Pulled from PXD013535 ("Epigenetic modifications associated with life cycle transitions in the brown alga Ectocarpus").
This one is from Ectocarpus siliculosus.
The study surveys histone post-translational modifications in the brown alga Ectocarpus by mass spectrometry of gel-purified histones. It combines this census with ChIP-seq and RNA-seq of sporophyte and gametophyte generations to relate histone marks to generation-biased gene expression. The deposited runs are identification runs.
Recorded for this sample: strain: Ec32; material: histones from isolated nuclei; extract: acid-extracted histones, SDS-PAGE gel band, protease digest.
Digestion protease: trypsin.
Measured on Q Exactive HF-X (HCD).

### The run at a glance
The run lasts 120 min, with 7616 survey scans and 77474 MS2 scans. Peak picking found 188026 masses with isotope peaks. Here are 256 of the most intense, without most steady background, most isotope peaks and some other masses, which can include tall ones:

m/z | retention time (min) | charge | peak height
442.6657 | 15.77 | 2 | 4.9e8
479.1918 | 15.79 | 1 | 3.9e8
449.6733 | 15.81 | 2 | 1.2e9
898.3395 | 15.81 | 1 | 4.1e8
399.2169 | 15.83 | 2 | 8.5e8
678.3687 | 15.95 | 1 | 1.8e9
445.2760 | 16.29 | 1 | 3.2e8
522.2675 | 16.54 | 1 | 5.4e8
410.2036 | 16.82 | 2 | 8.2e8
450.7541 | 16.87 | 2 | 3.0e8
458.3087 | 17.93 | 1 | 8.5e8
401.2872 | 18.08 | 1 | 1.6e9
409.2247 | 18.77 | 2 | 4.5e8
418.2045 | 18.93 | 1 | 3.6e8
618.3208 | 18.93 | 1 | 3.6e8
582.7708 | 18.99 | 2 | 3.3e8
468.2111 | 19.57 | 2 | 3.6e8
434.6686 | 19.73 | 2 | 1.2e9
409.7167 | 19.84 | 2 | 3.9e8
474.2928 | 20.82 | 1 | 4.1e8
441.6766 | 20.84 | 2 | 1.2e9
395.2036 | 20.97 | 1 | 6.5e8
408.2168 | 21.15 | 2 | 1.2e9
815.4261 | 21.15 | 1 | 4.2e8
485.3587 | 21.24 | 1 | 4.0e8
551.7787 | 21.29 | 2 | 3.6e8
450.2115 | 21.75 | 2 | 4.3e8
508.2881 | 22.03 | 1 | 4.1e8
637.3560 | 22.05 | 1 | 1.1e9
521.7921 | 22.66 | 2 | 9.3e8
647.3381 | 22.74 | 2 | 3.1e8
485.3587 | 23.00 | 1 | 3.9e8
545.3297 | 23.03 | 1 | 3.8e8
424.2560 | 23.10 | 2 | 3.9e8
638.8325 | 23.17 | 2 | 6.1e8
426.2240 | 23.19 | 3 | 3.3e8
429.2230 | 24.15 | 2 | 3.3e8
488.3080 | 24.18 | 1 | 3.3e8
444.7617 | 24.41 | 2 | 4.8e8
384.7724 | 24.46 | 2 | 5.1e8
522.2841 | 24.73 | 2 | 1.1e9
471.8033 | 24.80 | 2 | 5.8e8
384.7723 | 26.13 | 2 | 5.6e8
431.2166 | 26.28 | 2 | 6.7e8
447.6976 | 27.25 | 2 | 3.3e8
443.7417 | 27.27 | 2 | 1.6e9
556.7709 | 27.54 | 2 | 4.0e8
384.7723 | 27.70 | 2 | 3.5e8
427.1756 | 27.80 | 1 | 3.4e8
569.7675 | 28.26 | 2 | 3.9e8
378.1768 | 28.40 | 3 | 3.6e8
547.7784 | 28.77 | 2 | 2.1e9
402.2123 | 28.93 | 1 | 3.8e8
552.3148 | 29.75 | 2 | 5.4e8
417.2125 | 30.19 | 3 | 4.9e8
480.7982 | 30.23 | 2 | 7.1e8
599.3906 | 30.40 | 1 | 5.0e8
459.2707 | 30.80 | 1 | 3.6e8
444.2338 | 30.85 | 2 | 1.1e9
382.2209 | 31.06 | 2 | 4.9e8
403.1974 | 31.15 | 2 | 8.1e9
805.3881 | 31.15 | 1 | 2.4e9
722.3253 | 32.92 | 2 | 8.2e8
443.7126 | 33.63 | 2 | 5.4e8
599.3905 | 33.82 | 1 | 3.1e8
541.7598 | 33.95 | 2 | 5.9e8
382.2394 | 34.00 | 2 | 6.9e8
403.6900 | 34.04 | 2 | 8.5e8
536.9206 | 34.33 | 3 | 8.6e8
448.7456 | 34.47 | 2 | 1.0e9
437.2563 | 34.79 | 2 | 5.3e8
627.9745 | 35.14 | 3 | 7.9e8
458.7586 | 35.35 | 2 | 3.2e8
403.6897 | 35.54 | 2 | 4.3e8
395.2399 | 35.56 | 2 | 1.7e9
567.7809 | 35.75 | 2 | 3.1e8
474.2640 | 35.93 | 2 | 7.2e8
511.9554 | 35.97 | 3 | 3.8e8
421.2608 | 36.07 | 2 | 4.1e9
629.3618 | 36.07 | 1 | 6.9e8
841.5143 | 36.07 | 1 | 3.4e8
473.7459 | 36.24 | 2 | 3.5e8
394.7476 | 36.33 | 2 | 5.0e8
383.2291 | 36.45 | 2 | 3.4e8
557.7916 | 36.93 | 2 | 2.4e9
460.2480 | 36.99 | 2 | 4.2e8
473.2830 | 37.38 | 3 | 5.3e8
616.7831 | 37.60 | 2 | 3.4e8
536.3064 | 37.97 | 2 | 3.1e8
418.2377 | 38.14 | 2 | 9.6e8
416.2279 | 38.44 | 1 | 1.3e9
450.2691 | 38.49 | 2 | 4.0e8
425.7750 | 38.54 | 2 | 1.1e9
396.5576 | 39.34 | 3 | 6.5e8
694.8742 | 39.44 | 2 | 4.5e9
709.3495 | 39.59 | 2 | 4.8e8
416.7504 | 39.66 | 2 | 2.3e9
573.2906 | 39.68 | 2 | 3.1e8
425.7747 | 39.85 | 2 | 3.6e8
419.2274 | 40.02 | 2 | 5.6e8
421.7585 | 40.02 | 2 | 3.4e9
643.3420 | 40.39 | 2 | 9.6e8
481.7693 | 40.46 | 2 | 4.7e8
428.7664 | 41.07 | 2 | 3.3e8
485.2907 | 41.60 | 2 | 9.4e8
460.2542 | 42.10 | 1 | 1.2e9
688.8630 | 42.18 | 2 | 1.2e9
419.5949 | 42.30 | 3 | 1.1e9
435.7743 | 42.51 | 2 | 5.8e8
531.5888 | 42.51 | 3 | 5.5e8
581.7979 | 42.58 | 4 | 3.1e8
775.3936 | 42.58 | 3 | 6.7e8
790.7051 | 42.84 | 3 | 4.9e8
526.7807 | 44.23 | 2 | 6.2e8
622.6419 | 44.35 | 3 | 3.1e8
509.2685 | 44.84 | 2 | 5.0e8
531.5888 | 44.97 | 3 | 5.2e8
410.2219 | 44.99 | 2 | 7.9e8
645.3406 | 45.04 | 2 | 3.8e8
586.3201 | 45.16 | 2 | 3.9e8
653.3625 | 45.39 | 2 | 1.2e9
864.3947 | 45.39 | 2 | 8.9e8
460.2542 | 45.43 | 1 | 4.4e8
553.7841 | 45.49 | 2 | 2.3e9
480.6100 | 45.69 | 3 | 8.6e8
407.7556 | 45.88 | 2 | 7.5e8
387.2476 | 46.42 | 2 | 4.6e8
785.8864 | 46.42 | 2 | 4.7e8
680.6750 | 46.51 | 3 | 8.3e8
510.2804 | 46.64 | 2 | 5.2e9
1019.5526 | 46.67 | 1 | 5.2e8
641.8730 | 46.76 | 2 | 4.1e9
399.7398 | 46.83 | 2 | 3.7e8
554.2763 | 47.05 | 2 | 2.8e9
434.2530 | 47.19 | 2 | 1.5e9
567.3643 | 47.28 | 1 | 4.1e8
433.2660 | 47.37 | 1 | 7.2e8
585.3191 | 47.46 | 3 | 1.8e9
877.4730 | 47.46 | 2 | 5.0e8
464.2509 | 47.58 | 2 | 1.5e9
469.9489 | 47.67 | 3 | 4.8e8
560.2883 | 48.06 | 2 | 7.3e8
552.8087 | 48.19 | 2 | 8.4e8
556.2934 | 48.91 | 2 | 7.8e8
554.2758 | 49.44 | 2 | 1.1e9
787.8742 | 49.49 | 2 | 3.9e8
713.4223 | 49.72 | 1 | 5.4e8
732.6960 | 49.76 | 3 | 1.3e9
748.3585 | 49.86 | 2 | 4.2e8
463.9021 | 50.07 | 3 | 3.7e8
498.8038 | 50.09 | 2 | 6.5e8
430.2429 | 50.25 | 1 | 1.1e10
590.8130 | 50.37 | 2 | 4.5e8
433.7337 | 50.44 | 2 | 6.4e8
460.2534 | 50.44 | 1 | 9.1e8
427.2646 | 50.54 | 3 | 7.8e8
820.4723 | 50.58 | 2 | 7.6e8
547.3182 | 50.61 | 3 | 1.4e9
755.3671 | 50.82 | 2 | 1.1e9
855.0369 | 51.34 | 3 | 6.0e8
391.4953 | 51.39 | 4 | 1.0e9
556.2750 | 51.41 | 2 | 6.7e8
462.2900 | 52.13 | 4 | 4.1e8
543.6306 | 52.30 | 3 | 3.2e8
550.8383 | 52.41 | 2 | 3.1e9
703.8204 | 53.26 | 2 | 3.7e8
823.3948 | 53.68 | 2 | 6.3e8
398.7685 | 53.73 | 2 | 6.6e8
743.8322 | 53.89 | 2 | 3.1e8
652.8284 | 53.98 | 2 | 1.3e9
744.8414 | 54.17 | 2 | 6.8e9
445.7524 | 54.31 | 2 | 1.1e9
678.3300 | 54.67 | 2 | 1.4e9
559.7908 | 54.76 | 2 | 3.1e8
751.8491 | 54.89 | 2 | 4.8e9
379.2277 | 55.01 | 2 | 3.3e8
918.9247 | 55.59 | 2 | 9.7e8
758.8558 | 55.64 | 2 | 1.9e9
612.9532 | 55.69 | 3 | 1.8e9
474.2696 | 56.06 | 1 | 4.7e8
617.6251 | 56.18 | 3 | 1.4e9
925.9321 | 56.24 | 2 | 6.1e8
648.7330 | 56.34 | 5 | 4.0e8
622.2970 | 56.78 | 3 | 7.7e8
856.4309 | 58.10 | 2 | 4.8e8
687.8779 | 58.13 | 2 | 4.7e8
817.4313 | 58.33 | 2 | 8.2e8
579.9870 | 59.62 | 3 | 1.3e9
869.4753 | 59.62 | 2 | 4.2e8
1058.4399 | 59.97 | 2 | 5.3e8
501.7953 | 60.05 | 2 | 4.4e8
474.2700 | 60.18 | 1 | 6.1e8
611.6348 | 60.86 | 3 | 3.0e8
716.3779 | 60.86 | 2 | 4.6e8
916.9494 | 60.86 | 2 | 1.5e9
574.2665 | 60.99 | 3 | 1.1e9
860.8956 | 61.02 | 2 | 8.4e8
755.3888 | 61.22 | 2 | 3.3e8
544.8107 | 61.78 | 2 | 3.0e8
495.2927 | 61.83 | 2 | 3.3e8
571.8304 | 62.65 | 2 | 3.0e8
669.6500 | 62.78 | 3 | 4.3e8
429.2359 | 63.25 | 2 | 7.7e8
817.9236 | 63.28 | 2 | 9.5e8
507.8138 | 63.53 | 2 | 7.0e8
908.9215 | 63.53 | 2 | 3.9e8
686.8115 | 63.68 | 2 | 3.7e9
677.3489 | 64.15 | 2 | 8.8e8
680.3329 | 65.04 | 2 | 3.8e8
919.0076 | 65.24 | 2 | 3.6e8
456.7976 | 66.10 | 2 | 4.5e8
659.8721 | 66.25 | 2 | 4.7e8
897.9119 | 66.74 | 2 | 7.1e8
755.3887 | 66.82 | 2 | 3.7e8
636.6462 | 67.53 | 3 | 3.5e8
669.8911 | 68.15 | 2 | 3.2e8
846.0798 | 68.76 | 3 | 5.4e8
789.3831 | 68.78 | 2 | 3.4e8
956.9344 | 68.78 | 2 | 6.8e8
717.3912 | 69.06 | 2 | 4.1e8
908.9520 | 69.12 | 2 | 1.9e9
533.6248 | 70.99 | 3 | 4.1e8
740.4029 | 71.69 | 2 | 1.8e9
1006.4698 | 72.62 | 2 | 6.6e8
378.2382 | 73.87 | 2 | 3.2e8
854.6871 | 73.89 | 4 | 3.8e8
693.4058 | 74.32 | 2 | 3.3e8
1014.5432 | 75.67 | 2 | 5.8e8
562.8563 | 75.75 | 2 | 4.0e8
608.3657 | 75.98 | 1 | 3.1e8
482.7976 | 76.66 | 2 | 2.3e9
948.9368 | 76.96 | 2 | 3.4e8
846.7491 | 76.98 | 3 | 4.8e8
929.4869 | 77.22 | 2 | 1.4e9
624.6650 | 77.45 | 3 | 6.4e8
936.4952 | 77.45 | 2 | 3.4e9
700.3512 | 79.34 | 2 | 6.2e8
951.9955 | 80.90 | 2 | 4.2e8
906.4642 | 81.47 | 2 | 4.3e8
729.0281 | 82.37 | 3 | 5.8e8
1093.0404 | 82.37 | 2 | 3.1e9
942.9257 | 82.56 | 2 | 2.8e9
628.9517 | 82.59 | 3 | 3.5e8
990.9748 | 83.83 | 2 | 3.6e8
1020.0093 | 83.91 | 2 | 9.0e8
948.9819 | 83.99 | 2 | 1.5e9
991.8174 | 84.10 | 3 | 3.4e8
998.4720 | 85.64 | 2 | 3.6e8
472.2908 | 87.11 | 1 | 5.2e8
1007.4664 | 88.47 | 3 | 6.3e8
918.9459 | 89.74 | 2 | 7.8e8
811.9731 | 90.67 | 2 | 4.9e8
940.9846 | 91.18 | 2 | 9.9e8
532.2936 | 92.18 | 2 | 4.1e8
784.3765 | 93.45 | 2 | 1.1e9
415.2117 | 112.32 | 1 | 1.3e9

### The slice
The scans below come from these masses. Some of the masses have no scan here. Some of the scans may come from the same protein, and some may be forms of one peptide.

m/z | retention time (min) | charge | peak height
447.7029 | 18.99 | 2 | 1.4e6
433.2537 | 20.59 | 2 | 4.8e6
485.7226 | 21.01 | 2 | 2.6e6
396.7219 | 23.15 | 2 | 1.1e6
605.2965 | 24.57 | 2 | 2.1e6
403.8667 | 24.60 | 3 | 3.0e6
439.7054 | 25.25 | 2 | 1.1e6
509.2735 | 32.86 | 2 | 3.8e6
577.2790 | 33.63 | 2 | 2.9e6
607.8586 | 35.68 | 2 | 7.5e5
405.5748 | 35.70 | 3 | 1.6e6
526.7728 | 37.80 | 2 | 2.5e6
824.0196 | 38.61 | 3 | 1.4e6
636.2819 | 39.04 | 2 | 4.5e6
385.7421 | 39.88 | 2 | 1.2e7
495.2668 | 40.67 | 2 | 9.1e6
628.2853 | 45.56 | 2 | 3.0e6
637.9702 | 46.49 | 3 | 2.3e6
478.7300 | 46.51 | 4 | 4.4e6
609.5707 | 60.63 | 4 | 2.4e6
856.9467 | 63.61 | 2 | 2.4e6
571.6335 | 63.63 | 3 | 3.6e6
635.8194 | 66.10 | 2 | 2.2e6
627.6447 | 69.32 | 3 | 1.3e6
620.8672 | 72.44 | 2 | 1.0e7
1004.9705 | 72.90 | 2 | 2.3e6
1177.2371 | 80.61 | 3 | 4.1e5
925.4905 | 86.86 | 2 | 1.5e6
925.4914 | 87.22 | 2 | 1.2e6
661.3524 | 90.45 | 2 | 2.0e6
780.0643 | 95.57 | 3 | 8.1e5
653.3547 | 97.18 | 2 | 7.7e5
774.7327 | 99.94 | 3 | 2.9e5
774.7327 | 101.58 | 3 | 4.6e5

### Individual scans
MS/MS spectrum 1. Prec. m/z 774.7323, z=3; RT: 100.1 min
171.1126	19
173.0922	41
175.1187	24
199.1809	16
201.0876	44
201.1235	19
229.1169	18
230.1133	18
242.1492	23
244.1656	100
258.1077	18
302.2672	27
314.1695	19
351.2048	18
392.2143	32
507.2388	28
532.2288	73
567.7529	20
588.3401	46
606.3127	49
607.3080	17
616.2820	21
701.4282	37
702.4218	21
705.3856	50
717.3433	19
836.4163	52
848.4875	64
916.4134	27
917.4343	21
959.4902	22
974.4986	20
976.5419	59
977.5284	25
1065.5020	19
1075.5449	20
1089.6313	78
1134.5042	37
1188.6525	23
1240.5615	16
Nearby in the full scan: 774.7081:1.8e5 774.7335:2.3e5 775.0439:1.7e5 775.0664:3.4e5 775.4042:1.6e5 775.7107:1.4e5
Peak identities:
b2	171.1126
y5-18^2+	242.1492
y2	244.1656
y6	588.3401
b6	616.2820
y7	701.4282
y8	848.4875
b9	916.4134
y9	976.5419
y10	1089.6313
b11	1134.5042
Putative peptide: VAMQDATAQM(ox)AVLQFISSGLPK
Estimated confidence: 0.90
Competing matches: none close

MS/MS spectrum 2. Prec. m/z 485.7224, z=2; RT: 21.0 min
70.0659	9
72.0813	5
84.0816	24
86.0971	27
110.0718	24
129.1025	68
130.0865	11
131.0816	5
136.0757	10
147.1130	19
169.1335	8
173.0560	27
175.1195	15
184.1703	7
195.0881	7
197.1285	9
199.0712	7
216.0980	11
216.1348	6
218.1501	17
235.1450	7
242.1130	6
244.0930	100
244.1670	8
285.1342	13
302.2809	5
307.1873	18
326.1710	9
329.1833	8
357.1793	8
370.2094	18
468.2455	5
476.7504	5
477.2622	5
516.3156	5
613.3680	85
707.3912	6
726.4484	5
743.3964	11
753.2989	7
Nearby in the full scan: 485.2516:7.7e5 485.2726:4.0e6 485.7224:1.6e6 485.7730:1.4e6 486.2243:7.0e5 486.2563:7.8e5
Peak identities:
immonium K-17	84.0816
immonium H	110.0718
y1-18	129.1025
y1-17	130.0865
y1	147.1130
b2	195.0881
y2	218.1501
b7	753.2989
Putative peptide: HGGAEWDAK
Estimated confidence: 0.60
Competing matches: another sequence or form, probability 0.40

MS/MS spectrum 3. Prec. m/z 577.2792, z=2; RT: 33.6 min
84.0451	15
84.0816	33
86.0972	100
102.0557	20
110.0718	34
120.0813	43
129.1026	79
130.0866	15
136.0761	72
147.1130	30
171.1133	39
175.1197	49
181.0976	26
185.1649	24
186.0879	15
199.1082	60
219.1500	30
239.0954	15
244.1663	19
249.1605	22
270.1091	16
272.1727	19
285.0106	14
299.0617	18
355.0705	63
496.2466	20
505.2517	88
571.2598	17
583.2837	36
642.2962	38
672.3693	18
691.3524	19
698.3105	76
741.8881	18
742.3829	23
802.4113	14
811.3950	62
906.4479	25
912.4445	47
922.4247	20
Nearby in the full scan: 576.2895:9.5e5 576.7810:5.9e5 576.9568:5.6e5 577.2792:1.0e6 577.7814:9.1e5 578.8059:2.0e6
Peak identities:
immonium L/I	86.0972
immonium Y	136.0761
y1	175.1197
y4	496.2466
y9^2+	505.2517
y5	583.2837
y6	698.3105
y7	811.3950
y8	912.4445
Putative peptide: GSPTIDSSYAR
Estimated confidence: 0.99
Competing matches: none close

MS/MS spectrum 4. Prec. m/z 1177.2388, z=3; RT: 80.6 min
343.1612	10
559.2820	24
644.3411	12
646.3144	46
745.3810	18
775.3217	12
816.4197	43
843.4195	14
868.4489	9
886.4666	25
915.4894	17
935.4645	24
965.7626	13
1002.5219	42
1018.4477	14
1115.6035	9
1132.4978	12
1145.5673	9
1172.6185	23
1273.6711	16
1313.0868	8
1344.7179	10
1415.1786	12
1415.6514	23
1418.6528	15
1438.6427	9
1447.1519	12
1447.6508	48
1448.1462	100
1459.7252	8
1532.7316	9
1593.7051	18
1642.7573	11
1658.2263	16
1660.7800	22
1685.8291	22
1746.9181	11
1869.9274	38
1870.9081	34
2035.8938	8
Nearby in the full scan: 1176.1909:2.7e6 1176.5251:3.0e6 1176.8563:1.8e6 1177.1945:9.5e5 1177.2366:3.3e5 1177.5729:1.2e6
Peak identities:
y5	559.2820
internal-PVKGFD	644.3411
y6	646.3144
y7	745.3810
y8	816.4197
y17^2+	843.4195
b8-18	868.4489
b8	886.4666
y9	915.4894
y19^2+	935.4645
y10	1002.5219
y11	1115.6035
y12	1172.6185
y13	1273.6711
y14	1344.7179
y15	1459.7252
b14	1532.7316
b32^2+	1642.7573
b15	1660.7800
y17	1685.8291
y19	1869.9274
Putative peptide: ELPVKGFDPGEDTFQPSPEDATGLSVAVSPESAR
Estimated confidence: 0.90
Competing matches: none close

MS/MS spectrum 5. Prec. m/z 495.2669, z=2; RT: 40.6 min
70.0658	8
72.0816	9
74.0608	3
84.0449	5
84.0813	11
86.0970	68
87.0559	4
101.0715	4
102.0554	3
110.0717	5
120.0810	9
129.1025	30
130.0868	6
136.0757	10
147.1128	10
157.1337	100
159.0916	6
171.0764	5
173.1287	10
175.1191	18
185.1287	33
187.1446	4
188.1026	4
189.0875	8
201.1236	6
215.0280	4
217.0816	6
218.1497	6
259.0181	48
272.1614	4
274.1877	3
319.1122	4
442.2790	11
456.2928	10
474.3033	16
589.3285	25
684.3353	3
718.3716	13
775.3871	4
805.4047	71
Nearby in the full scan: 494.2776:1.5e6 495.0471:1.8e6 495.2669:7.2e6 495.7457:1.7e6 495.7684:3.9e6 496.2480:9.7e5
Peak identities:
immonium V	72.0816
immonium E-18	84.0449
immonium L/I	86.0970
immonium E	102.0554
a2	157.1337
internal-LS-28	173.1287
y1	175.1191
b2	185.1287
internal-SE-28	189.0875
internal-LS	201.1236
internal-SE	217.0816
b3	272.1614
y2	274.1877
y4-18	456.2928
y4	474.3033
y5	589.3285
y6	718.3716
y7	805.4047
Putative peptide: ALSEDSLVR
Estimated confidence: 0.99
Competing matches: none close

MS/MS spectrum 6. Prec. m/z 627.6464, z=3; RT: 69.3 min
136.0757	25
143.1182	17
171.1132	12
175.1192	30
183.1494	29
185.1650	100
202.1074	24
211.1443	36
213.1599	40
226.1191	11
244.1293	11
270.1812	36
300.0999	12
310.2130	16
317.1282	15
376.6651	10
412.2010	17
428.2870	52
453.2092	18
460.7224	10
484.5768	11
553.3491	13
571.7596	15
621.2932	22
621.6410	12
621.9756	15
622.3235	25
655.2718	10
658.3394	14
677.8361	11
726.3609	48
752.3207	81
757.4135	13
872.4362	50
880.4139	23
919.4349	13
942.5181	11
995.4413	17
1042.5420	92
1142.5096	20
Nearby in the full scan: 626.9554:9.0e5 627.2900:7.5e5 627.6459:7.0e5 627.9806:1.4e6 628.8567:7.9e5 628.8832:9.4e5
Peak identities:
immonium Y	136.0757
y1	175.1192
b3-17	300.0999
internal-PLV	310.2130
b3	317.1282
y6^2+	376.6651
b4-18	412.2010
y3	453.2092
y9^2+	571.7596
y10^2+	621.2932
prec-18^3+	621.6410
prec-17^3+	621.9756
y5	655.2718
y11^2+	677.8361
y12^2+	726.3609
y6	752.3207
y7	880.4139
y8	995.4413
y9	1142.5096
Putative peptide: QGMLPLVFDKPSDYDR
Estimated confidence: 0.99
Competing matches: none close
Probably mixed in: VIGIDVDDPLAK (2+, m/z 627.85): b2 213.1599, b3 270.1812, y4 428.2870, y6 658.3394, y7 757.4135, y8 872.4362, y10 1042.5420

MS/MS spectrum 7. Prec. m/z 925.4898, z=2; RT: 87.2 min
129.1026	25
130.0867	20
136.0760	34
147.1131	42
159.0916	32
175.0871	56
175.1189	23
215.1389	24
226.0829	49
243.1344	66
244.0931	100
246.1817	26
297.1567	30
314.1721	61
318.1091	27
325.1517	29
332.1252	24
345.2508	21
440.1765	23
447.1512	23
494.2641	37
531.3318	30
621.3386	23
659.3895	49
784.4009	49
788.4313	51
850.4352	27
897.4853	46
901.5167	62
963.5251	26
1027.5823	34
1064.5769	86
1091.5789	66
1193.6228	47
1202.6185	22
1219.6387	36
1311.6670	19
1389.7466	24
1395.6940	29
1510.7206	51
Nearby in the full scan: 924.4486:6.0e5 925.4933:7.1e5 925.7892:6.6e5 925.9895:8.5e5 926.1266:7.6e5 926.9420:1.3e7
Peak identities:
y1-18	129.1026
y1-17	130.0867
y1	147.1131
a2	215.1389
b2	243.1344
b3	314.1721
y4	494.2641
y7	850.4352
y8	963.5251
y10-64	1027.5823
y10	1091.5789
y11-17	1202.6185
y11	1219.6387
y13	1389.7466
Putative peptide: LEAFGLQGAIQEVSM(ox)IK
Estimated confidence: 0.99
Competing matches: none close

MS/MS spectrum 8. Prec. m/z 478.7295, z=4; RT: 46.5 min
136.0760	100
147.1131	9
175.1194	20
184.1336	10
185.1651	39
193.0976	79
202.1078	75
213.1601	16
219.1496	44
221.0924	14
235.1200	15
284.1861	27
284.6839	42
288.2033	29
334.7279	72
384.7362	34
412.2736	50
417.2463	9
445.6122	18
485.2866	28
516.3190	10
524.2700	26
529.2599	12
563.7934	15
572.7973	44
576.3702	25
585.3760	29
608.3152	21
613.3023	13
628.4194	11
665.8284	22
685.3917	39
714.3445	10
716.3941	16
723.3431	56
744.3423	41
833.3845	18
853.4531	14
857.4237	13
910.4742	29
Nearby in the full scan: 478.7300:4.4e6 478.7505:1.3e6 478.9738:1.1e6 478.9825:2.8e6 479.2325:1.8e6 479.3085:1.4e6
Peak identities:
immonium Y	136.0760
y1	175.1194
internal-GY-28	193.0976
a2	219.1496
internal-GY	221.0924
internal-PH	235.1200
y2	288.2033
y3	417.2463
y4	516.3190
y9^2+	524.2700
y10-18^2+	563.7934
y10^2+	572.7973
y11^2+	608.3152
y12^2+	665.8284
y6	716.3941
y13^2+	723.3431
y15^2+	833.3845
y7	853.4531
y8	910.4742
Putative peptide: VFGYDDAPHGHAEVELR
Estimated confidence: 0.99
Competing matches: none close

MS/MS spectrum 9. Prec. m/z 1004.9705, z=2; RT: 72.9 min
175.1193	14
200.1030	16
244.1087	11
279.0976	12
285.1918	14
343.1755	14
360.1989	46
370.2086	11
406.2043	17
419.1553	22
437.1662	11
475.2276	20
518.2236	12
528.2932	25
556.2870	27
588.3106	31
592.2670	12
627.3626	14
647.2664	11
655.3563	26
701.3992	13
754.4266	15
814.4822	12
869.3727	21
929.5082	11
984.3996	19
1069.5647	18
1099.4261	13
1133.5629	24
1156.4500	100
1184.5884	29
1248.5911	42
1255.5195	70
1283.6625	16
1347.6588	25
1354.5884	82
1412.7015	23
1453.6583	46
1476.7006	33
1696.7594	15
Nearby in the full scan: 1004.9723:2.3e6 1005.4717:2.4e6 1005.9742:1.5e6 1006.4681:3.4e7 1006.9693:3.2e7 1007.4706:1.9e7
Peak identities:
y1	175.1193
b3	200.1030
internal-GW	244.1087
internal-GWV	343.1755
b5	370.2086
y4	406.2043
y5-17	518.2236
a6	528.2932
b6	556.2870
y6	592.2670
a7	627.3626
b7	655.3563
b8	754.4266
y8	869.3727
y9	984.3996
y10	1099.4261
y11	1156.4500
y12	1255.5195
y13	1354.5884
y14	1453.6583
y16	1696.7594
Putative peptide: AAGLGWVVVGDDNYGEGSSR
Estimated confidence: 0.99
Competing matches: none close

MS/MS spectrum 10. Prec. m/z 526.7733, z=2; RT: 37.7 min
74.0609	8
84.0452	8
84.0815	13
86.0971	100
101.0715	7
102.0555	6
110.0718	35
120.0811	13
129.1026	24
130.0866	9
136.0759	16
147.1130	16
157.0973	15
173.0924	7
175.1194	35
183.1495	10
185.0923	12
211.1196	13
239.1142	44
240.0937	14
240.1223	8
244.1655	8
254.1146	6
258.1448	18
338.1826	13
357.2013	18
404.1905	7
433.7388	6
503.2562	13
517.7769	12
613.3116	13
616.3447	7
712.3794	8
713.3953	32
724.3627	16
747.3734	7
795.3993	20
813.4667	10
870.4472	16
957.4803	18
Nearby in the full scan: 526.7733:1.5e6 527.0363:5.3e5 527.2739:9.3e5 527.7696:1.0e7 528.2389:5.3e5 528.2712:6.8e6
Peak identities:
immonium K-17	84.0815
immonium L/I	86.0971
immonium F	120.0811
y1-18	129.1026
y1-17	130.0866
y1	147.1130
b3	258.1448
prec-18^2+	517.7769
y7	724.3627
y8	795.3993
Putative peptide: SGIASAANSFK
Estimated confidence: 0.90
Competing matches: none close

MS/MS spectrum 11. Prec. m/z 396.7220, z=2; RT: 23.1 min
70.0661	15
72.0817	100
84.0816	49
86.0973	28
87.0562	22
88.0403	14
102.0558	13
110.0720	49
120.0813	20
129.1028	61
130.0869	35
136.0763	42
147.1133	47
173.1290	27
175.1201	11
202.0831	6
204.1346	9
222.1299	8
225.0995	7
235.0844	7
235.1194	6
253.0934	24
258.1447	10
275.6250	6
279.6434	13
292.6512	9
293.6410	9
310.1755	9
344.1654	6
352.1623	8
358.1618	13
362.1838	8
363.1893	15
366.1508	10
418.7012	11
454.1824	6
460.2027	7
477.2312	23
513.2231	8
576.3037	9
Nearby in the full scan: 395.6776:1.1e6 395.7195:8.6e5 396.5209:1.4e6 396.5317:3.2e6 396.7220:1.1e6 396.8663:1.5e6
Peak identities: nothing assigned
Putative peptide: unidentified

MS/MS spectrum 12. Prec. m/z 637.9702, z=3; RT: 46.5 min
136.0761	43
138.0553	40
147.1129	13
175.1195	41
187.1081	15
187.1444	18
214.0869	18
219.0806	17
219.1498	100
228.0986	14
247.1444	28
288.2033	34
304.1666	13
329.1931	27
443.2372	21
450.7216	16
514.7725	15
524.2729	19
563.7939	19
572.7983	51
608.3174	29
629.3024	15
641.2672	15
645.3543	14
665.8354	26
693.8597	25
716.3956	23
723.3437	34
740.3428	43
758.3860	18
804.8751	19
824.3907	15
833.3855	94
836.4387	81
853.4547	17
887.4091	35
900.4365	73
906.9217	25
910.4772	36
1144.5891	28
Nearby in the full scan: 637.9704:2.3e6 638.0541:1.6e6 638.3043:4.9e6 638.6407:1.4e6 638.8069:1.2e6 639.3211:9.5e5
Same neutral mass as scan 8, at another charge and at about the same time. The peaks in common include scan 8's y7, y8, y9^2+, y10^2+, y11^2+, y12^2+, y13^2+ and y15^2+.
Peak identities:
immonium Y	136.0761
y1	175.1195
a2	219.1498
b2	247.1444
y2	288.2033
b3	304.1666
y9^2+	524.2729
y10-18^2+	563.7939
y10^2+	572.7983
y11^2+	608.3174
y5	645.3543
y12^2+	665.8354
y6	716.3956
y13^2+	723.3437
y14^2+	804.8751
y15^2+	833.3855
y7	853.4547
y16^2+	906.9217
y8	910.4772
y10	1144.5891
Putative peptide: VFGYDDAPHGHAEVELR
Estimated confidence: 0.99
Competing matches: none close

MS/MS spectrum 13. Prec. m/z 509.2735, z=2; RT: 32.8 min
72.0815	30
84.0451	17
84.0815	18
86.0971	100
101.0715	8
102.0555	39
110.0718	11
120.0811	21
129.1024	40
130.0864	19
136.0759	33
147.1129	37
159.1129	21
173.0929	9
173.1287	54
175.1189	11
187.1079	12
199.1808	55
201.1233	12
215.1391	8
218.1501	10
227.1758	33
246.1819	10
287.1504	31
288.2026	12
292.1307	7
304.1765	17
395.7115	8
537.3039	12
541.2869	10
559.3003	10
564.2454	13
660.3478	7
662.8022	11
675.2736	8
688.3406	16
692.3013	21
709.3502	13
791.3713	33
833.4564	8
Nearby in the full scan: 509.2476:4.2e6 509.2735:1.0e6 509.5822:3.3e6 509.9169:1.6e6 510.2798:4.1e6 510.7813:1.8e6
Peak identities:
immonium V	72.0815
immonium Q-17	84.0451
immonium K-17	84.0815
immonium L/I	86.0971
immonium Q	101.0715
y1-18	129.1024
y1-17	130.0864
y1	147.1129
a2	199.1808
y2-17	201.1233
y2	218.1501
b2	227.1758
y5	564.2454
y6-17	675.2736
y6	692.3013
y7	791.3713
Putative peptide: LLVQDC(cam)AAK
Estimated confidence: 0.99
Competing matches: none close
Probably mixed in: FRPGTEEGDYQVK (3+, m/z 509.25): y2 246.1819, b2 304.1765, y4 537.3039, b5 559.3003, b6 688.3406, y6 709.3502

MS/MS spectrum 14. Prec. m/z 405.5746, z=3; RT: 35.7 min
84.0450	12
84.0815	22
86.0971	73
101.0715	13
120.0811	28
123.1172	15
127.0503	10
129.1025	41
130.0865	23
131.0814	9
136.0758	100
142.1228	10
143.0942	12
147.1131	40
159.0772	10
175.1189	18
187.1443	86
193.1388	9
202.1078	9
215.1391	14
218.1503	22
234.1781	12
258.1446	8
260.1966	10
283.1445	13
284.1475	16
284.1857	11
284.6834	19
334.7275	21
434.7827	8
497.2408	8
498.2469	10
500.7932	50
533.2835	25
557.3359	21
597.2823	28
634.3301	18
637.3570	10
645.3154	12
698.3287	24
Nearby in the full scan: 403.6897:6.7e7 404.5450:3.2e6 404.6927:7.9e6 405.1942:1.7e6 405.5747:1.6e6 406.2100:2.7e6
Peak identities:
immonium E-18	84.0450
immonium K-17	84.0815
immonium L/I	86.0971
y1-18	129.1025
y1-17	130.0865
y1	147.1131
a2	187.1443
b2	215.1391
y2-18	258.1446
y9^2+	500.7932
y10^2+	557.3359
Putative peptide: TLGRPLTLSEK
Estimated confidence: 0.90
Competing matches: none close

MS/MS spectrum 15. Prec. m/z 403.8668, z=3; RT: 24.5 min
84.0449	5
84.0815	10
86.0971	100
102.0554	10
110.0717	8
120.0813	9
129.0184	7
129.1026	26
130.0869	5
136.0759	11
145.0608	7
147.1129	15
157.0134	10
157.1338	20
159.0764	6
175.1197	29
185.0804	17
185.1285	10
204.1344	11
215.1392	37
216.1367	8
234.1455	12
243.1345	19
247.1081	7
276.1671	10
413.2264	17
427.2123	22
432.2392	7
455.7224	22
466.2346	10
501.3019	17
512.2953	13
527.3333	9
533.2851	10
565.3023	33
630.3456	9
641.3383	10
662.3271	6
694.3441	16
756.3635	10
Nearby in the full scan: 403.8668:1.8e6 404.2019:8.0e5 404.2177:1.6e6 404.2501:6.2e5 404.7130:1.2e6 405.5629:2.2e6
Peak identities:
immonium E-18	84.0449
immonium L/I	86.0971
immonium E	102.0554
immonium H	110.0717
a2	157.1338
y1	175.1197
b2	185.1285
y2	276.1671
y3	413.2264
y7^2+	427.2123
y8^2+	455.7224
y4	512.2953
y5	641.3383
y6	756.3635
Putative peptide: IADGPDEVHTR
Estimated confidence: 0.99
Competing matches: none close

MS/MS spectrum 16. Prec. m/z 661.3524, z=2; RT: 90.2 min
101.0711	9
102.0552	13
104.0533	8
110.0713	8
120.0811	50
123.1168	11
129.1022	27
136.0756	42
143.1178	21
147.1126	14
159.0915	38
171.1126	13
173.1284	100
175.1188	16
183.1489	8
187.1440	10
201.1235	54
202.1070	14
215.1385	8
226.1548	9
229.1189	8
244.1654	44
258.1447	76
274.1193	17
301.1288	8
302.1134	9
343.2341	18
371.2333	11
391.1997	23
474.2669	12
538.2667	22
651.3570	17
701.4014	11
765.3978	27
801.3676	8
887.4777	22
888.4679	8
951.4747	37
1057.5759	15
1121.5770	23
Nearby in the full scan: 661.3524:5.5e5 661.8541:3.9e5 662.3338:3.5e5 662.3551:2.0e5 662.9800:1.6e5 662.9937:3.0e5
Peak identities:
immonium M	104.0533
immonium F	120.0811
y1-18	129.1022
internal-LG-28	143.1178
y1	147.1126
immonium W	159.0915
internal-LG	171.1126
a2	173.1284
b2	201.1235
y2-18	226.1548
y2	244.1654
b3	258.1447
internal-WN	301.1288
a4	343.2341
b4	371.2333
y3	391.1997
y4-64	474.2669
y4	538.2667
y5	651.3570
y6-64	701.4014
y6	765.3978
y7-64	887.4777
y7	951.4747
y9-64	1057.5759
y9	1121.5770
Putative peptide: SLGLWNLFM(ox)PK
Estimated confidence: 0.99
Competing matches: none close

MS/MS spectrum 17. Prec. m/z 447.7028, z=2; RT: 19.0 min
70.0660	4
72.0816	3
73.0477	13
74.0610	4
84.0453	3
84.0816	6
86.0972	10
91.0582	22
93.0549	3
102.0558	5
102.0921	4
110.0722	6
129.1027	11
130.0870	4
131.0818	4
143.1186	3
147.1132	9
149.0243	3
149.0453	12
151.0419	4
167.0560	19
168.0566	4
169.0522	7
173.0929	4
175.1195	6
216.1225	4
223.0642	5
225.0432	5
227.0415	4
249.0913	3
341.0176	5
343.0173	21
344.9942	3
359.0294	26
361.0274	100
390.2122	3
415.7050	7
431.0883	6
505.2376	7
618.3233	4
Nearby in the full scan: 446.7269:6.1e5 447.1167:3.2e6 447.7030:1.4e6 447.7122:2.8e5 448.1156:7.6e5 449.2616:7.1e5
Peak identities:
immonium E-18	84.0453
immonium L/I	86.0972
immonium E	102.0558
y1	175.1195
a2	249.0913
y3	390.2122
prec-64^2+	415.7050
y4	505.2376
y5	618.3233
Putative peptide: M(ox)EIDQSR
Estimated confidence: 0.90
Competing matches: none close

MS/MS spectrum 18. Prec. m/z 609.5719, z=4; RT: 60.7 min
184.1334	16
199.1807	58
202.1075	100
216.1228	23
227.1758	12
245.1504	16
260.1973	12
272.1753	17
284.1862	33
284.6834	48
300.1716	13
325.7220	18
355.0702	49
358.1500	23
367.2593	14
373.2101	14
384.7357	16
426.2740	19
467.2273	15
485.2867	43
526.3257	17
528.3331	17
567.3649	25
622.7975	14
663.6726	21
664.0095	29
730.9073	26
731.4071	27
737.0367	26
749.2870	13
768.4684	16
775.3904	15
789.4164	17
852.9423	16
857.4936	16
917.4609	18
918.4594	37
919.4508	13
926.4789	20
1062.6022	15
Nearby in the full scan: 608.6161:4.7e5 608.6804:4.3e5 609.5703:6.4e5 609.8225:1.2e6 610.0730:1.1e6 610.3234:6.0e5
Peak identities:
a2	199.1807
b2	227.1758
y2	260.1973
internal-YGH	358.1500
y17^3+	663.6726
y17^3+ M+1	664.0095
y13^2+	730.9073
y13^2+ M+1	731.4071
y19^3+	737.0367
y15^2+	852.9423
y16^2+	926.4789
y9	1062.6022
Putative peptide: IIYGHFDEPSTLPVRGETYLK
Estimated confidence: 0.90
Competing matches: none close

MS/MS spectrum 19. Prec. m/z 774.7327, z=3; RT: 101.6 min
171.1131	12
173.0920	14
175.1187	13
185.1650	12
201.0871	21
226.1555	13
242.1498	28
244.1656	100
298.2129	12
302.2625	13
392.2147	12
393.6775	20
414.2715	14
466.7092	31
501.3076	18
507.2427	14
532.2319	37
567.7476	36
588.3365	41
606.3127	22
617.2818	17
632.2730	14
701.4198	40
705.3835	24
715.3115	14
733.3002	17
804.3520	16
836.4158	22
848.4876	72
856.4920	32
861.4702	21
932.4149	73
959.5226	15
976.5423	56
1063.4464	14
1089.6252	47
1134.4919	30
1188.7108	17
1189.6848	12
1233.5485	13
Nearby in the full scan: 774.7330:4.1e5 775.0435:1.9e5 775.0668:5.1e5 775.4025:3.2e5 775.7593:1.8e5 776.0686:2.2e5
The same precursor as scan 1, but 2 min later. A modification may sit on another residue here, which would move the fragments between the two sites. Shared peaks include scan 1's b2, b11, y2, y6, y7, y8, y9 and y10.
Peak identities:
b2	171.1131
internal-AT	173.0920
y2-18	226.1555
y5-18^2+	242.1498
y2	244.1656
y4	414.2715
y5	501.3076
y6	588.3365
b6	632.2730
y7	701.4198
b7-18	715.3115
b8	804.3520
y8	848.4876
b9	932.4149
y9-17	959.5226
y9	976.5423
b10	1063.4464
y10	1089.6252
b11	1134.4919
y11	1188.7108
b12	1233.5485
Putative peptide: VAM(ox)QDATAQMAVLQFISSGLPK
Estimated confidence: 0.99
Competing matches: none close
Probably mixed in: EALMTTVHAMTATQMVVDGTSK (3+, m/z 774.71): b2 201.0871, y4 392.2147, y5 507.2427, y6 606.3127, y8 836.4158

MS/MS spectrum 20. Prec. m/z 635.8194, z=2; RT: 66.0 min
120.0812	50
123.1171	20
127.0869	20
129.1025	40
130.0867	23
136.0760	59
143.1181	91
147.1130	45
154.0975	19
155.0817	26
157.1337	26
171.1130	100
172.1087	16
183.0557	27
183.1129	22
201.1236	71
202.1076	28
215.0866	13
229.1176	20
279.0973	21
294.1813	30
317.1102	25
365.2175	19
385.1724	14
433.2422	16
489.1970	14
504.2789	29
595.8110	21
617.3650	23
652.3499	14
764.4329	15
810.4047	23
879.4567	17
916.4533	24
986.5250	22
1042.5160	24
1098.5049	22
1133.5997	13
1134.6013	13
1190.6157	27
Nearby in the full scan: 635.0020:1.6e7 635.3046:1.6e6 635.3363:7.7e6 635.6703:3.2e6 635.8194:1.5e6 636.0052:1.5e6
Peak identities:
immonium F	120.0812
y1-18	129.1025
y1-17	130.0867
immonium Y	136.0760
y1	147.1130
a2	201.1236
b2	229.1176
y5	433.2422
b4-18	489.1970
y6	504.2789
y7	617.3650
y8	764.4329
y9	879.4567
y10	1042.5160
Putative peptide: EVYDFLASAGAK
Estimated confidence: 0.99
Competing matches: none close

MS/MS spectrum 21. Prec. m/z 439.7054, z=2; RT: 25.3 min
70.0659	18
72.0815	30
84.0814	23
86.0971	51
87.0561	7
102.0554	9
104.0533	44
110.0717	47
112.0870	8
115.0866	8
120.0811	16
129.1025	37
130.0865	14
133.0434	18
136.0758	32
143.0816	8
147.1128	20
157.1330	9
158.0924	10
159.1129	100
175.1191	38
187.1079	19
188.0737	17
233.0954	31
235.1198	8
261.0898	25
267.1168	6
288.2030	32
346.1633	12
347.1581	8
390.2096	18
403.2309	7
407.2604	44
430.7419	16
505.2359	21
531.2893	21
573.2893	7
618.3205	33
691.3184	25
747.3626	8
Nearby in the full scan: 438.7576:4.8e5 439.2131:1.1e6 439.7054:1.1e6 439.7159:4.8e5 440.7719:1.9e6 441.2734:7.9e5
Compared with scan 17, this peptide measures about 15.99 Da lighter. The peaks in common include that scan's y1, y3, y4 and y5.
Peak identities:
immonium L/I	86.0971
immonium E	102.0554
immonium M	104.0533
immonium R-17	112.0870
y1-17	158.0924
y1	175.1191
a2	233.0954
b2	261.0898
y3	390.2096
y4	505.2359
y5	618.3205
y6	747.3626
Putative peptide: MEIDQSR
Estimated confidence: 0.99
Competing matches: none close

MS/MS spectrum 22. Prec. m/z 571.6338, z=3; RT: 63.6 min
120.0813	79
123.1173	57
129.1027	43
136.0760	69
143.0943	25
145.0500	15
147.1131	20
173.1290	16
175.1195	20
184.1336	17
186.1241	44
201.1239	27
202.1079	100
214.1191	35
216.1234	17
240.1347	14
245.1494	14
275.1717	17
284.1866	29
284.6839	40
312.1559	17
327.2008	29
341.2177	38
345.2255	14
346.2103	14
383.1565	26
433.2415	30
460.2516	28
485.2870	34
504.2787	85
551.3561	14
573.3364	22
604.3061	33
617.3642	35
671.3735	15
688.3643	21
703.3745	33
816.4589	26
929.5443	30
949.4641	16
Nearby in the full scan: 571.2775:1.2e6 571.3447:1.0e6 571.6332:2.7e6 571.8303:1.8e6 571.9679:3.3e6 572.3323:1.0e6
Against scan 20, this peptide measures about 442.26 Da heavier. The peaks in common include that scan's y1, y5, y6 and y7. Moved by the same mass: scan 20's b2 to 671.3735 (b6 here).
Peak identities:
immonium F	120.0813
y1-18	129.1027
immonium Y	136.0760
y1	147.1131
a2	173.1290
b2	201.1239
y3	275.1717
y4	346.2103
y5	433.2415
y6	504.2787
y7	617.3642
b6	671.3735
b8	949.4641
Putative peptide: VTNKEVYDFLASAGAK
Estimated confidence: 0.99
Competing matches: none close
Probably mixed in: NVLLVGLSGDR (2+, m/z 571.83): y1 175.1195, b2 214.1191, b3 327.2008, y6 604.3061, y7 703.3745, y8 816.4589, y9 929.5443

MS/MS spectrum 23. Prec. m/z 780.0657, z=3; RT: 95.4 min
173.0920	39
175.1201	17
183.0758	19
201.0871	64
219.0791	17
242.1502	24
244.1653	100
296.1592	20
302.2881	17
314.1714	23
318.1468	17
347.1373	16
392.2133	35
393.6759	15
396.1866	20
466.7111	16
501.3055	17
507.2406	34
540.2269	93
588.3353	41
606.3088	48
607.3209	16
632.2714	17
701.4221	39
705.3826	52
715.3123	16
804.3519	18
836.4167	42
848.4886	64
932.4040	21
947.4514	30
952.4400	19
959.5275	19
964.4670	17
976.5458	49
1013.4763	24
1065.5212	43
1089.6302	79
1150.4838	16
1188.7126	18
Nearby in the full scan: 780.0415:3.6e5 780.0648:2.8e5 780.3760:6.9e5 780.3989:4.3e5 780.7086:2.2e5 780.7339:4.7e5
Against scan 19, this peptide measures about 16.00 Da heavier. Recurring here: scan 19's y2, y5, y6, y7, y8, y9, y10 and y11. Shifted by that mass: that scan's b11 to 1150.4838.
Peak identities:
internal-AT	173.0920
internal-AM(ox)	219.0791
y5-18^2+	242.1502
y2	244.1653
b3	318.1468
internal-AM(ox)Q	347.1373
y5	501.3055
y6	588.3353
b6	632.2714
y7	701.4221
b7-18	715.3123
b8	804.3519
y8	848.4886
b9	932.4040
y9-17	959.5275
y9	976.5458
y10	1089.6302
b11	1150.4838
y11	1188.7126
Putative peptide: VAM(ox)QDATAQM(ox)AVLQFISSGLPK
Estimated confidence: 0.99
Competing matches: none close
Probably mixed in: EALMTTVHAM(ox)TATQMVVDGTSK (3+, m/z 780.04): b2 201.0871, b3 314.1714, y4 392.2133, y5 507.2406, y6 606.3088, y7 705.3826, y8 836.4167, y10 1065.5212

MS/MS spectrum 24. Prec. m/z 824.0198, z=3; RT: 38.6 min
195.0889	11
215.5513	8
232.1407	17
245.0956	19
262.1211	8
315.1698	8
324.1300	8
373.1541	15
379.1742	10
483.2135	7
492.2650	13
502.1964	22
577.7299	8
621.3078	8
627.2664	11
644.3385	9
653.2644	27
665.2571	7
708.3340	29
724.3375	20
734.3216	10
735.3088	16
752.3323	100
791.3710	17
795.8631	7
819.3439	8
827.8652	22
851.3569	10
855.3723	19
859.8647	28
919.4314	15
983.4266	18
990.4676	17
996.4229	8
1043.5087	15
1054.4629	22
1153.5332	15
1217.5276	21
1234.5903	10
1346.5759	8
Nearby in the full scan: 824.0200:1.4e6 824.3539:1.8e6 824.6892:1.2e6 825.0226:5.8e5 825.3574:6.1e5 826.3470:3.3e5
Peak identities:
b2	195.0889
y2	232.1407
internal-PM(ox)	245.0956
b3	324.1300
internal-PM(ox)Q	373.1541
y8-18^2+	483.2135
internal-PM(ox)QE	502.1964
b12^2+	627.2664
b7	653.2644
internal-PM(ox)QEY	665.2571
y6	724.3375
b8-18	734.3216
b8-17	735.3088
b8	752.3323
y14-64^2+	827.8652
y14-17^2+	851.3569
y7	855.3723
y14^2+	859.8647
y8	983.4266
b10	996.4229
y9	1054.4629
y10	1217.5276
y11	1346.5759
Putative peptide: GHEGSANVPM(ox)QEYAQMSELM(diox)GR
Estimated confidence: 0.75
Competing matches: GHEGSANVP(ox)MQEYAQMSELM(diox)GR, probability 0.05; another sequence or form, probability 0.20
The fragments leave the site open.

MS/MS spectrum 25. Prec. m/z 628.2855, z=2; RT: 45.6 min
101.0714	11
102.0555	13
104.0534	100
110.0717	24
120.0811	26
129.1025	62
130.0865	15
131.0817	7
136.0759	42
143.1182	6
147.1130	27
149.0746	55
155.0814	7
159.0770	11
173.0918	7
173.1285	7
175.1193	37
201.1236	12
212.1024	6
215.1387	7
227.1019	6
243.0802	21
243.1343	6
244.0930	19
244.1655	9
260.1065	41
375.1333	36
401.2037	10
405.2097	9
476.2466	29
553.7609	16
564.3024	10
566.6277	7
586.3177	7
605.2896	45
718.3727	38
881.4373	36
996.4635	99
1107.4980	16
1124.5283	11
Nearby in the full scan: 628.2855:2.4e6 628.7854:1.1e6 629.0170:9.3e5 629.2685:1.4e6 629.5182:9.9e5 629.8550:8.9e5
Peak identities:
immonium Q	101.0714
immonium E	102.0555
immonium M	104.0534
immonium Y	136.0759
internal-AT-18	155.0814
internal-AT	173.0918
y1	175.1193
internal-LE-28	215.1387
b2-17	243.0802
internal-LE	243.1343
internal-QD	244.0930
b2	260.1065
b3	375.1333
y3	405.2097
y4	476.2466
y9-18^2+	553.7609
y5	605.2896
y6	718.3727
y7	881.4373
y8	996.4635
y9-17	1107.4980
y9	1124.5283
Putative peptide: MQDYLEATER
Estimated confidence: 0.99
Competing matches: none close

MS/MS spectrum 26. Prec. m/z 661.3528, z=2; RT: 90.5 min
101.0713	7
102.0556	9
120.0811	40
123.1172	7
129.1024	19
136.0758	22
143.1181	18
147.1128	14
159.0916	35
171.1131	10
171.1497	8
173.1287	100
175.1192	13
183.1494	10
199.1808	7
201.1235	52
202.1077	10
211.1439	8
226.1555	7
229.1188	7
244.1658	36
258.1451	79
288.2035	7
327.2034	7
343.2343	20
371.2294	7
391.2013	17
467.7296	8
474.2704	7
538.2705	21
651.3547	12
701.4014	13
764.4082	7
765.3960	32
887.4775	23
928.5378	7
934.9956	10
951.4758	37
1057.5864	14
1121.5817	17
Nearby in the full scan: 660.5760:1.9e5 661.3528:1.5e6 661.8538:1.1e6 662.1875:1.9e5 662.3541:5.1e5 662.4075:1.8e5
Same precursor as scan 16 and at about the same time. The peaks in common include scan 16's y1, y2, y3, y4, y5, y6, y7 and y9.
Peak identities:
immonium F	120.0811
y1-18	129.1024
internal-LG-28	143.1181
y1	147.1128
immonium W	159.0916
internal-LG	171.1131
a2	173.1287
b2	201.1235
y2-18	226.1555
y2	244.1658
b3	258.1451
y3-64	327.2034
a4	343.2343
b4	371.2294
y3	391.2013
y7-17^2+	467.7296
y4-64	474.2704
y4	538.2705
y5	651.3547
y6-64	701.4014
y6	765.3960
y7-64	887.4775
y7	951.4758
y9-64	1057.5864
y9	1121.5817
Putative peptide: SLGLWNLFM(ox)PK
Estimated confidence: 0.99
Competing matches: none close

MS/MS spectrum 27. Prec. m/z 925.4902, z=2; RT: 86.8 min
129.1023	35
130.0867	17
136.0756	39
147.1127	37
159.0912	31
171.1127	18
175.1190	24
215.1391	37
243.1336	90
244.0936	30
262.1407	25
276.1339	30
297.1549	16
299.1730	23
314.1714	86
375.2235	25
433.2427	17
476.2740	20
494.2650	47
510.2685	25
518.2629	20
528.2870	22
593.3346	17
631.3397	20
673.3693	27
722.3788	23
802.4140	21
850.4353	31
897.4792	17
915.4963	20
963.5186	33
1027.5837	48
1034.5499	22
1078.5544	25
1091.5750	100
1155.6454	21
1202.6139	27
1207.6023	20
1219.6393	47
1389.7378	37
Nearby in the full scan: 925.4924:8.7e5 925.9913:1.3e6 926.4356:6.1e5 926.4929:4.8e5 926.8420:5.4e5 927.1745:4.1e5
The same precursor as scan 7 and at about the same time. Recurring here: scan 7's b3, y1, y4, y7, y8, y10, y11 and y13.
Peak identities:
y1-18	129.1023
y1-17	130.0867
y1	147.1127
internal-GL	171.1127
a2	215.1391
b2	243.1336
internal-AFG	276.1339
internal-GLQ	299.1730
b3	314.1714
y4	494.2650
b5	518.2629
y5	593.3346
b6	631.3397
y6	722.3788
y7	850.4353
y8	963.5186
y10-64	1027.5837
y9	1034.5499
y10	1091.5750
y11-64	1155.6454
y11-17	1202.6139
y11	1219.6393
y13	1389.7378
Putative peptide: LEAFGLQGAIQEVSM(ox)IK
Estimated confidence: 0.99
Competing matches: none close

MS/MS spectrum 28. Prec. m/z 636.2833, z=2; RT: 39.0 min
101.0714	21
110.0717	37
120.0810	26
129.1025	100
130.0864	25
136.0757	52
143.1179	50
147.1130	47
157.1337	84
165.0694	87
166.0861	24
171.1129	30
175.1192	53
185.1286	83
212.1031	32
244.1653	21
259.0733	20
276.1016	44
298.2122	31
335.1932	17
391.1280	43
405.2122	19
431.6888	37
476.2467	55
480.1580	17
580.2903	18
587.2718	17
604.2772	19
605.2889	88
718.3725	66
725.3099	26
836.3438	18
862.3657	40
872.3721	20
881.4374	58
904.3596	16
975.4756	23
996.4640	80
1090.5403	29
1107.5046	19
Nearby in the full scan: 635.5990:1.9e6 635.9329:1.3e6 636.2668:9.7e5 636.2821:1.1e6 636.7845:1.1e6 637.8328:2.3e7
Compared with scan 25, the neutral mass is about 16.00 Da heavier. Recurring here: scan 25's y1, y3, y4, y5, y6, y7 and y8. Moved by the same mass: scan 25's b2 to 276.1016, b3 to 391.1280.
Peak identities:
immonium Q	101.0714
immonium Y	136.0757
y1	175.1192
b2-64	212.1031
b2-17	259.0733
b2	276.1016
b3	391.1280
y3	405.2122
y4	476.2467
y5	605.2889
y6	718.3725
y7	881.4374
y8	996.4640
y9-17	1107.5046
Putative peptide: M(ox)QDYLEATER
Estimated confidence: 0.99
Competing matches: none close

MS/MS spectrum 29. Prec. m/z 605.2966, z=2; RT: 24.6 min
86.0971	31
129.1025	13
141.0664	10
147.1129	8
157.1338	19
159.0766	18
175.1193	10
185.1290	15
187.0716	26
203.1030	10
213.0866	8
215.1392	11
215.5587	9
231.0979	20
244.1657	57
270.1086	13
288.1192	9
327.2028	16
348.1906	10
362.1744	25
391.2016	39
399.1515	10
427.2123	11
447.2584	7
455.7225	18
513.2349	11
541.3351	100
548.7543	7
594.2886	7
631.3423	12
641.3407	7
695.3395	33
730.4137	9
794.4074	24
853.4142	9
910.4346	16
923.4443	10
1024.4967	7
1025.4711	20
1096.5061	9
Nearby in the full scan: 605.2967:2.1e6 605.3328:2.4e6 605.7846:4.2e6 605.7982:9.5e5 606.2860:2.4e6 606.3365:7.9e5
Same neutral mass as scan 15, at another charge and at about the same time. The peaks in common include scan 15's b2, y1, y5, y7^2+ and y8^2+.
Peak identities:
immonium L/I	86.0971
a2	157.1338
y1	175.1193
b2	185.1290
internal-DGP	270.1086
internal-GPDE	399.1515
y7^2+	427.2123
y8^2+	455.7225
y9^2+	513.2349
y10^2+	548.7543
y5	641.3407
y7	853.4142
y8	910.4346
y9	1025.4711
y10	1096.5061
Putative peptide: IADGPDEVHTR
Estimated confidence: 0.99
Competing matches: none close
Probably mixed in: GETEVTM(ox)VNSK (2+, m/z 605.78): y1 147.1129, b2 187.0716, b3 288.1192, y3 348.1906, y4 447.2584, y5 594.2886, y6 695.3395, y7 794.4074, y9 1024.4967

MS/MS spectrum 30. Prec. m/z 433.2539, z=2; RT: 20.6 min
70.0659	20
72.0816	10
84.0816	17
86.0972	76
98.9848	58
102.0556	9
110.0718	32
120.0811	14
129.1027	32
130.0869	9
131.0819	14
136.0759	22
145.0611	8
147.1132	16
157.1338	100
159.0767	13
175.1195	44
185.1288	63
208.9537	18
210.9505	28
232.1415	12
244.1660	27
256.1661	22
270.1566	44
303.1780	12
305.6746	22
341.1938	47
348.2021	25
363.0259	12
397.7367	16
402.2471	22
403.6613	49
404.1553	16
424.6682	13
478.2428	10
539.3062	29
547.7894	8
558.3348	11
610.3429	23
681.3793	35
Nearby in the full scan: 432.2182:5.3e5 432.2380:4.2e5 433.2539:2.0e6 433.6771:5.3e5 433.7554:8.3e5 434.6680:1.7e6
Peak identities:
immonium V	72.0816
immonium L/I	86.0972
immonium H	110.0718
a2	157.1338
y1	175.1195
b2	185.1288
b3	256.1661
y4^2+	270.1566
y2	303.1780
y5^2+	305.6746
y6^2+	341.1938
y7^2+	397.7367
y3	402.2471
y4	539.3062
y5	610.3429
y6	681.3793
Putative peptide: ALAAHVQR
Estimated confidence: 0.99
Competing matches: none close

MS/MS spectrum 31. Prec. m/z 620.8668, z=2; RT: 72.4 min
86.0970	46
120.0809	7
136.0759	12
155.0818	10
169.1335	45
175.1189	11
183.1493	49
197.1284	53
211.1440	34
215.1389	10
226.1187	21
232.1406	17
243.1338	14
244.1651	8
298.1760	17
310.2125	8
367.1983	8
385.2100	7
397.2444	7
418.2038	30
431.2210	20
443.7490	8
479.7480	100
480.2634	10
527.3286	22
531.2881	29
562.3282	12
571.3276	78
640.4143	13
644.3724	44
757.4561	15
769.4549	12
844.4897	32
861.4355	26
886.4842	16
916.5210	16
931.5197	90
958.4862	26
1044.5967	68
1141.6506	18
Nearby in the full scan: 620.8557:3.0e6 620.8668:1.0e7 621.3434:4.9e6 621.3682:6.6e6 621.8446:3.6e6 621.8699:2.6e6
Peak identities:
immonium L/I	86.0970
a2	169.1335
y1	175.1189
internal-PL-28	183.1493
b2	197.1284
internal-PL	211.1440
y2	232.1406
internal-PLS	298.1760
b3	310.2125
internal-PLSS	385.2100
b4	397.2444
y4	418.2038
y5	531.2881
y11-18^2+	562.3282
y11^2+	571.3276
y6	644.3724
y7	757.4561
y8	844.4897
y9	931.5197
y10	1044.5967
y11	1141.6506
Putative peptide: VPLSSILLGEGR
Estimated confidence: 0.99
Competing matches: none close
Probably mixed in: VPGAFELPLAAR (2+, m/z 620.86): y5 527.3286, y6 640.4143, y7 769.4549, y8 916.5210

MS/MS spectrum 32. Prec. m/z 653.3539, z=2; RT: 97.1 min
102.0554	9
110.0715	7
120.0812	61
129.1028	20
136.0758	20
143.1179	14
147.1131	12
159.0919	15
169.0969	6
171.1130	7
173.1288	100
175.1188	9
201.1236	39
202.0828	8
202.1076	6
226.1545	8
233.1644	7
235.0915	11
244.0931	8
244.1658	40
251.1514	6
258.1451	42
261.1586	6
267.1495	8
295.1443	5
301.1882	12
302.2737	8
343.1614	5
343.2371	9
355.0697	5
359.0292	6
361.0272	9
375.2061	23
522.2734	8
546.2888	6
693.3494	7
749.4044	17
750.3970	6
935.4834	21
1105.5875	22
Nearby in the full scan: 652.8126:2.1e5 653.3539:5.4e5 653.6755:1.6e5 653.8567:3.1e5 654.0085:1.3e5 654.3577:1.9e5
Relative to scan 16, this peptide measures about 16.00 Da lighter. Shared peaks include scan 16's b2, b3, y1 and y2. Moved by the same mass: that scan's y3 to 375.2061, y4 to 522.2734, y6 to 749.4044, y7 to 935.4834, y9 to 1105.5875.
Peak identities:
immonium F	120.0812
y1-18	129.1028
internal-LG-28	143.1179
y1	147.1131
immonium W	159.0919
internal-LG	171.1130
a2	173.1288
b2	201.1236
y2-18	226.1545
internal-LF-28	233.1644
y2	244.1658
b3	258.1451
internal-LF	261.1586
y3	375.2061
y4	522.2734
y6	749.4044
y7	935.4834
y9	1105.5875
Putative peptide: SLGLWNLFMPK
Estimated confidence: 0.99
Competing matches: none close

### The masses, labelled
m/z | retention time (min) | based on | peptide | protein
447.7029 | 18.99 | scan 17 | M(ox)EIDQSR | Acyl-CoA dehydrogenase (D7FRX3)
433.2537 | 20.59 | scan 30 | ALAAHVQR | Acyl-CoA dehydrogenase (D7FRX3)
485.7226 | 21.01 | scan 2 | HGGAEWDAK (uncertain) | Acyl-CoA dehydrogenase (D7FRX3), if the peptide is right
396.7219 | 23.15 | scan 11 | not assigned | -
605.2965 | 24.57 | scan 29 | IADGPDEVHTR | Acyl-CoA dehydrogenase (D7FRX3)
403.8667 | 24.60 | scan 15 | IADGPDEVHTR | Acyl-CoA dehydrogenase (D7FRX3)
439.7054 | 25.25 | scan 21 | MEIDQSR | Acyl-CoA dehydrogenase (D7FRX3)
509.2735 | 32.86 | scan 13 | LLVQDC(cam)AAK | Acyl-CoA dehydrogenase (D7FRX3)
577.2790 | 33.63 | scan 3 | GSPTIDSSYAR | ACO
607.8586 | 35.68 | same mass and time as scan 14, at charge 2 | TLGRPLTLSEK | ACO
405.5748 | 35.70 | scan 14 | TLGRPLTLSEK | ACO
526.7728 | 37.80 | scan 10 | SGIASAANSFK | ACO
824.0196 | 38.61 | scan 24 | GHEGSANVPM(ox)QEYAQMSELM(diox)GR (site uncertain) | Acyl-CoA dehydrogenase (D7FRX3)
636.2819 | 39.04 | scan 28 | M(ox)QDYLEATER | ACO
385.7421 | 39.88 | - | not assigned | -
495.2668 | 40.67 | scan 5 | ALSEDSLVR | Acyl-CoA dehydrogenase (D7FRX3)
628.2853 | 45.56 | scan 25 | MQDYLEATER | ACO
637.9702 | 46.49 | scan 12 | VFGYDDAPHGHAEVELR | Acyl-CoA dehydrogenase (D7FRX3)
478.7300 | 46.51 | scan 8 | VFGYDDAPHGHAEVELR | Acyl-CoA dehydrogenase (D7FRX3)
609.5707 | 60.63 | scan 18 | IIYGHFDEPSTLPVRGETYLK | ACO
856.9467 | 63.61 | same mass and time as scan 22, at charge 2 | VTNKEVYDFLASAGAK | ACO
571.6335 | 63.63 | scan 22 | VTNKEVYDFLASAGAK | ACO
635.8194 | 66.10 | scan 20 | EVYDFLASAGAK | ACO
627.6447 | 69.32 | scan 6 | QGMLPLVFDKPSDYDR | ACO
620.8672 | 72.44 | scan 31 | VPLSSILLGEGR | Acyl-CoA dehydrogenase (D7FRX3)
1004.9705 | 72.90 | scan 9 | AAGLGWVVVGDDNYGEGSSR | ACO
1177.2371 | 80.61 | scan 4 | ELPVKGFDPGEDTFQPSPEDATGLSVAVSPESAR | ACO
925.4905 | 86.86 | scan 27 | LEAFGLQGAIQEVSM(ox)IK | Acyl-CoA dehydrogenase (D7FRX3)
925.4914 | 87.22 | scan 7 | LEAFGLQGAIQEVSM(ox)IK | Acyl-CoA dehydrogenase (D7FRX3)
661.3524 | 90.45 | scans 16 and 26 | SLGLWNLFM(ox)PK | Acyl-CoA dehydrogenase (D7FRX3)
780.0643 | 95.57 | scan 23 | VAM(ox)QDATAQM(ox)AVLQFISSGLPK | ACO
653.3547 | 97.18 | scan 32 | SLGLWNLFMPK | Acyl-CoA dehydrogenase (D7FRX3)
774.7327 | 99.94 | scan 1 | VAMQDATAQM(ox)AVLQFISSGLPK | ACO
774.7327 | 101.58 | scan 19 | VAM(ox)QDATAQMAVLQFISSGLPK | ACO

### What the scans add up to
- Scans 1, 3, 4, 6, 9, 10, 14, 18, 19, 20, 22, 23, 25 and 28: 11 peptides of Aconitate hydratase (ACO, D7FQN5). These scans cover residues 13-23, 34-65, 71-92, 120-135, 278-298, 536-569, 657-676 and 707-722 of its 788 residues.
- Scans 5, 7, 8, 12, 13, 15, 16, 17, 21, 24, 26, 27, 29, 30, 31 and 32: 10 peptides of Acyl-CoA dehydrogenase (Esi_0223_0017, D7FRX3). These scans cover residues 54-86, 218-234, 238-249, 276-283, 293-301, 309-341 and 382-392 of its 411 residues. Scan 2 may belong here too.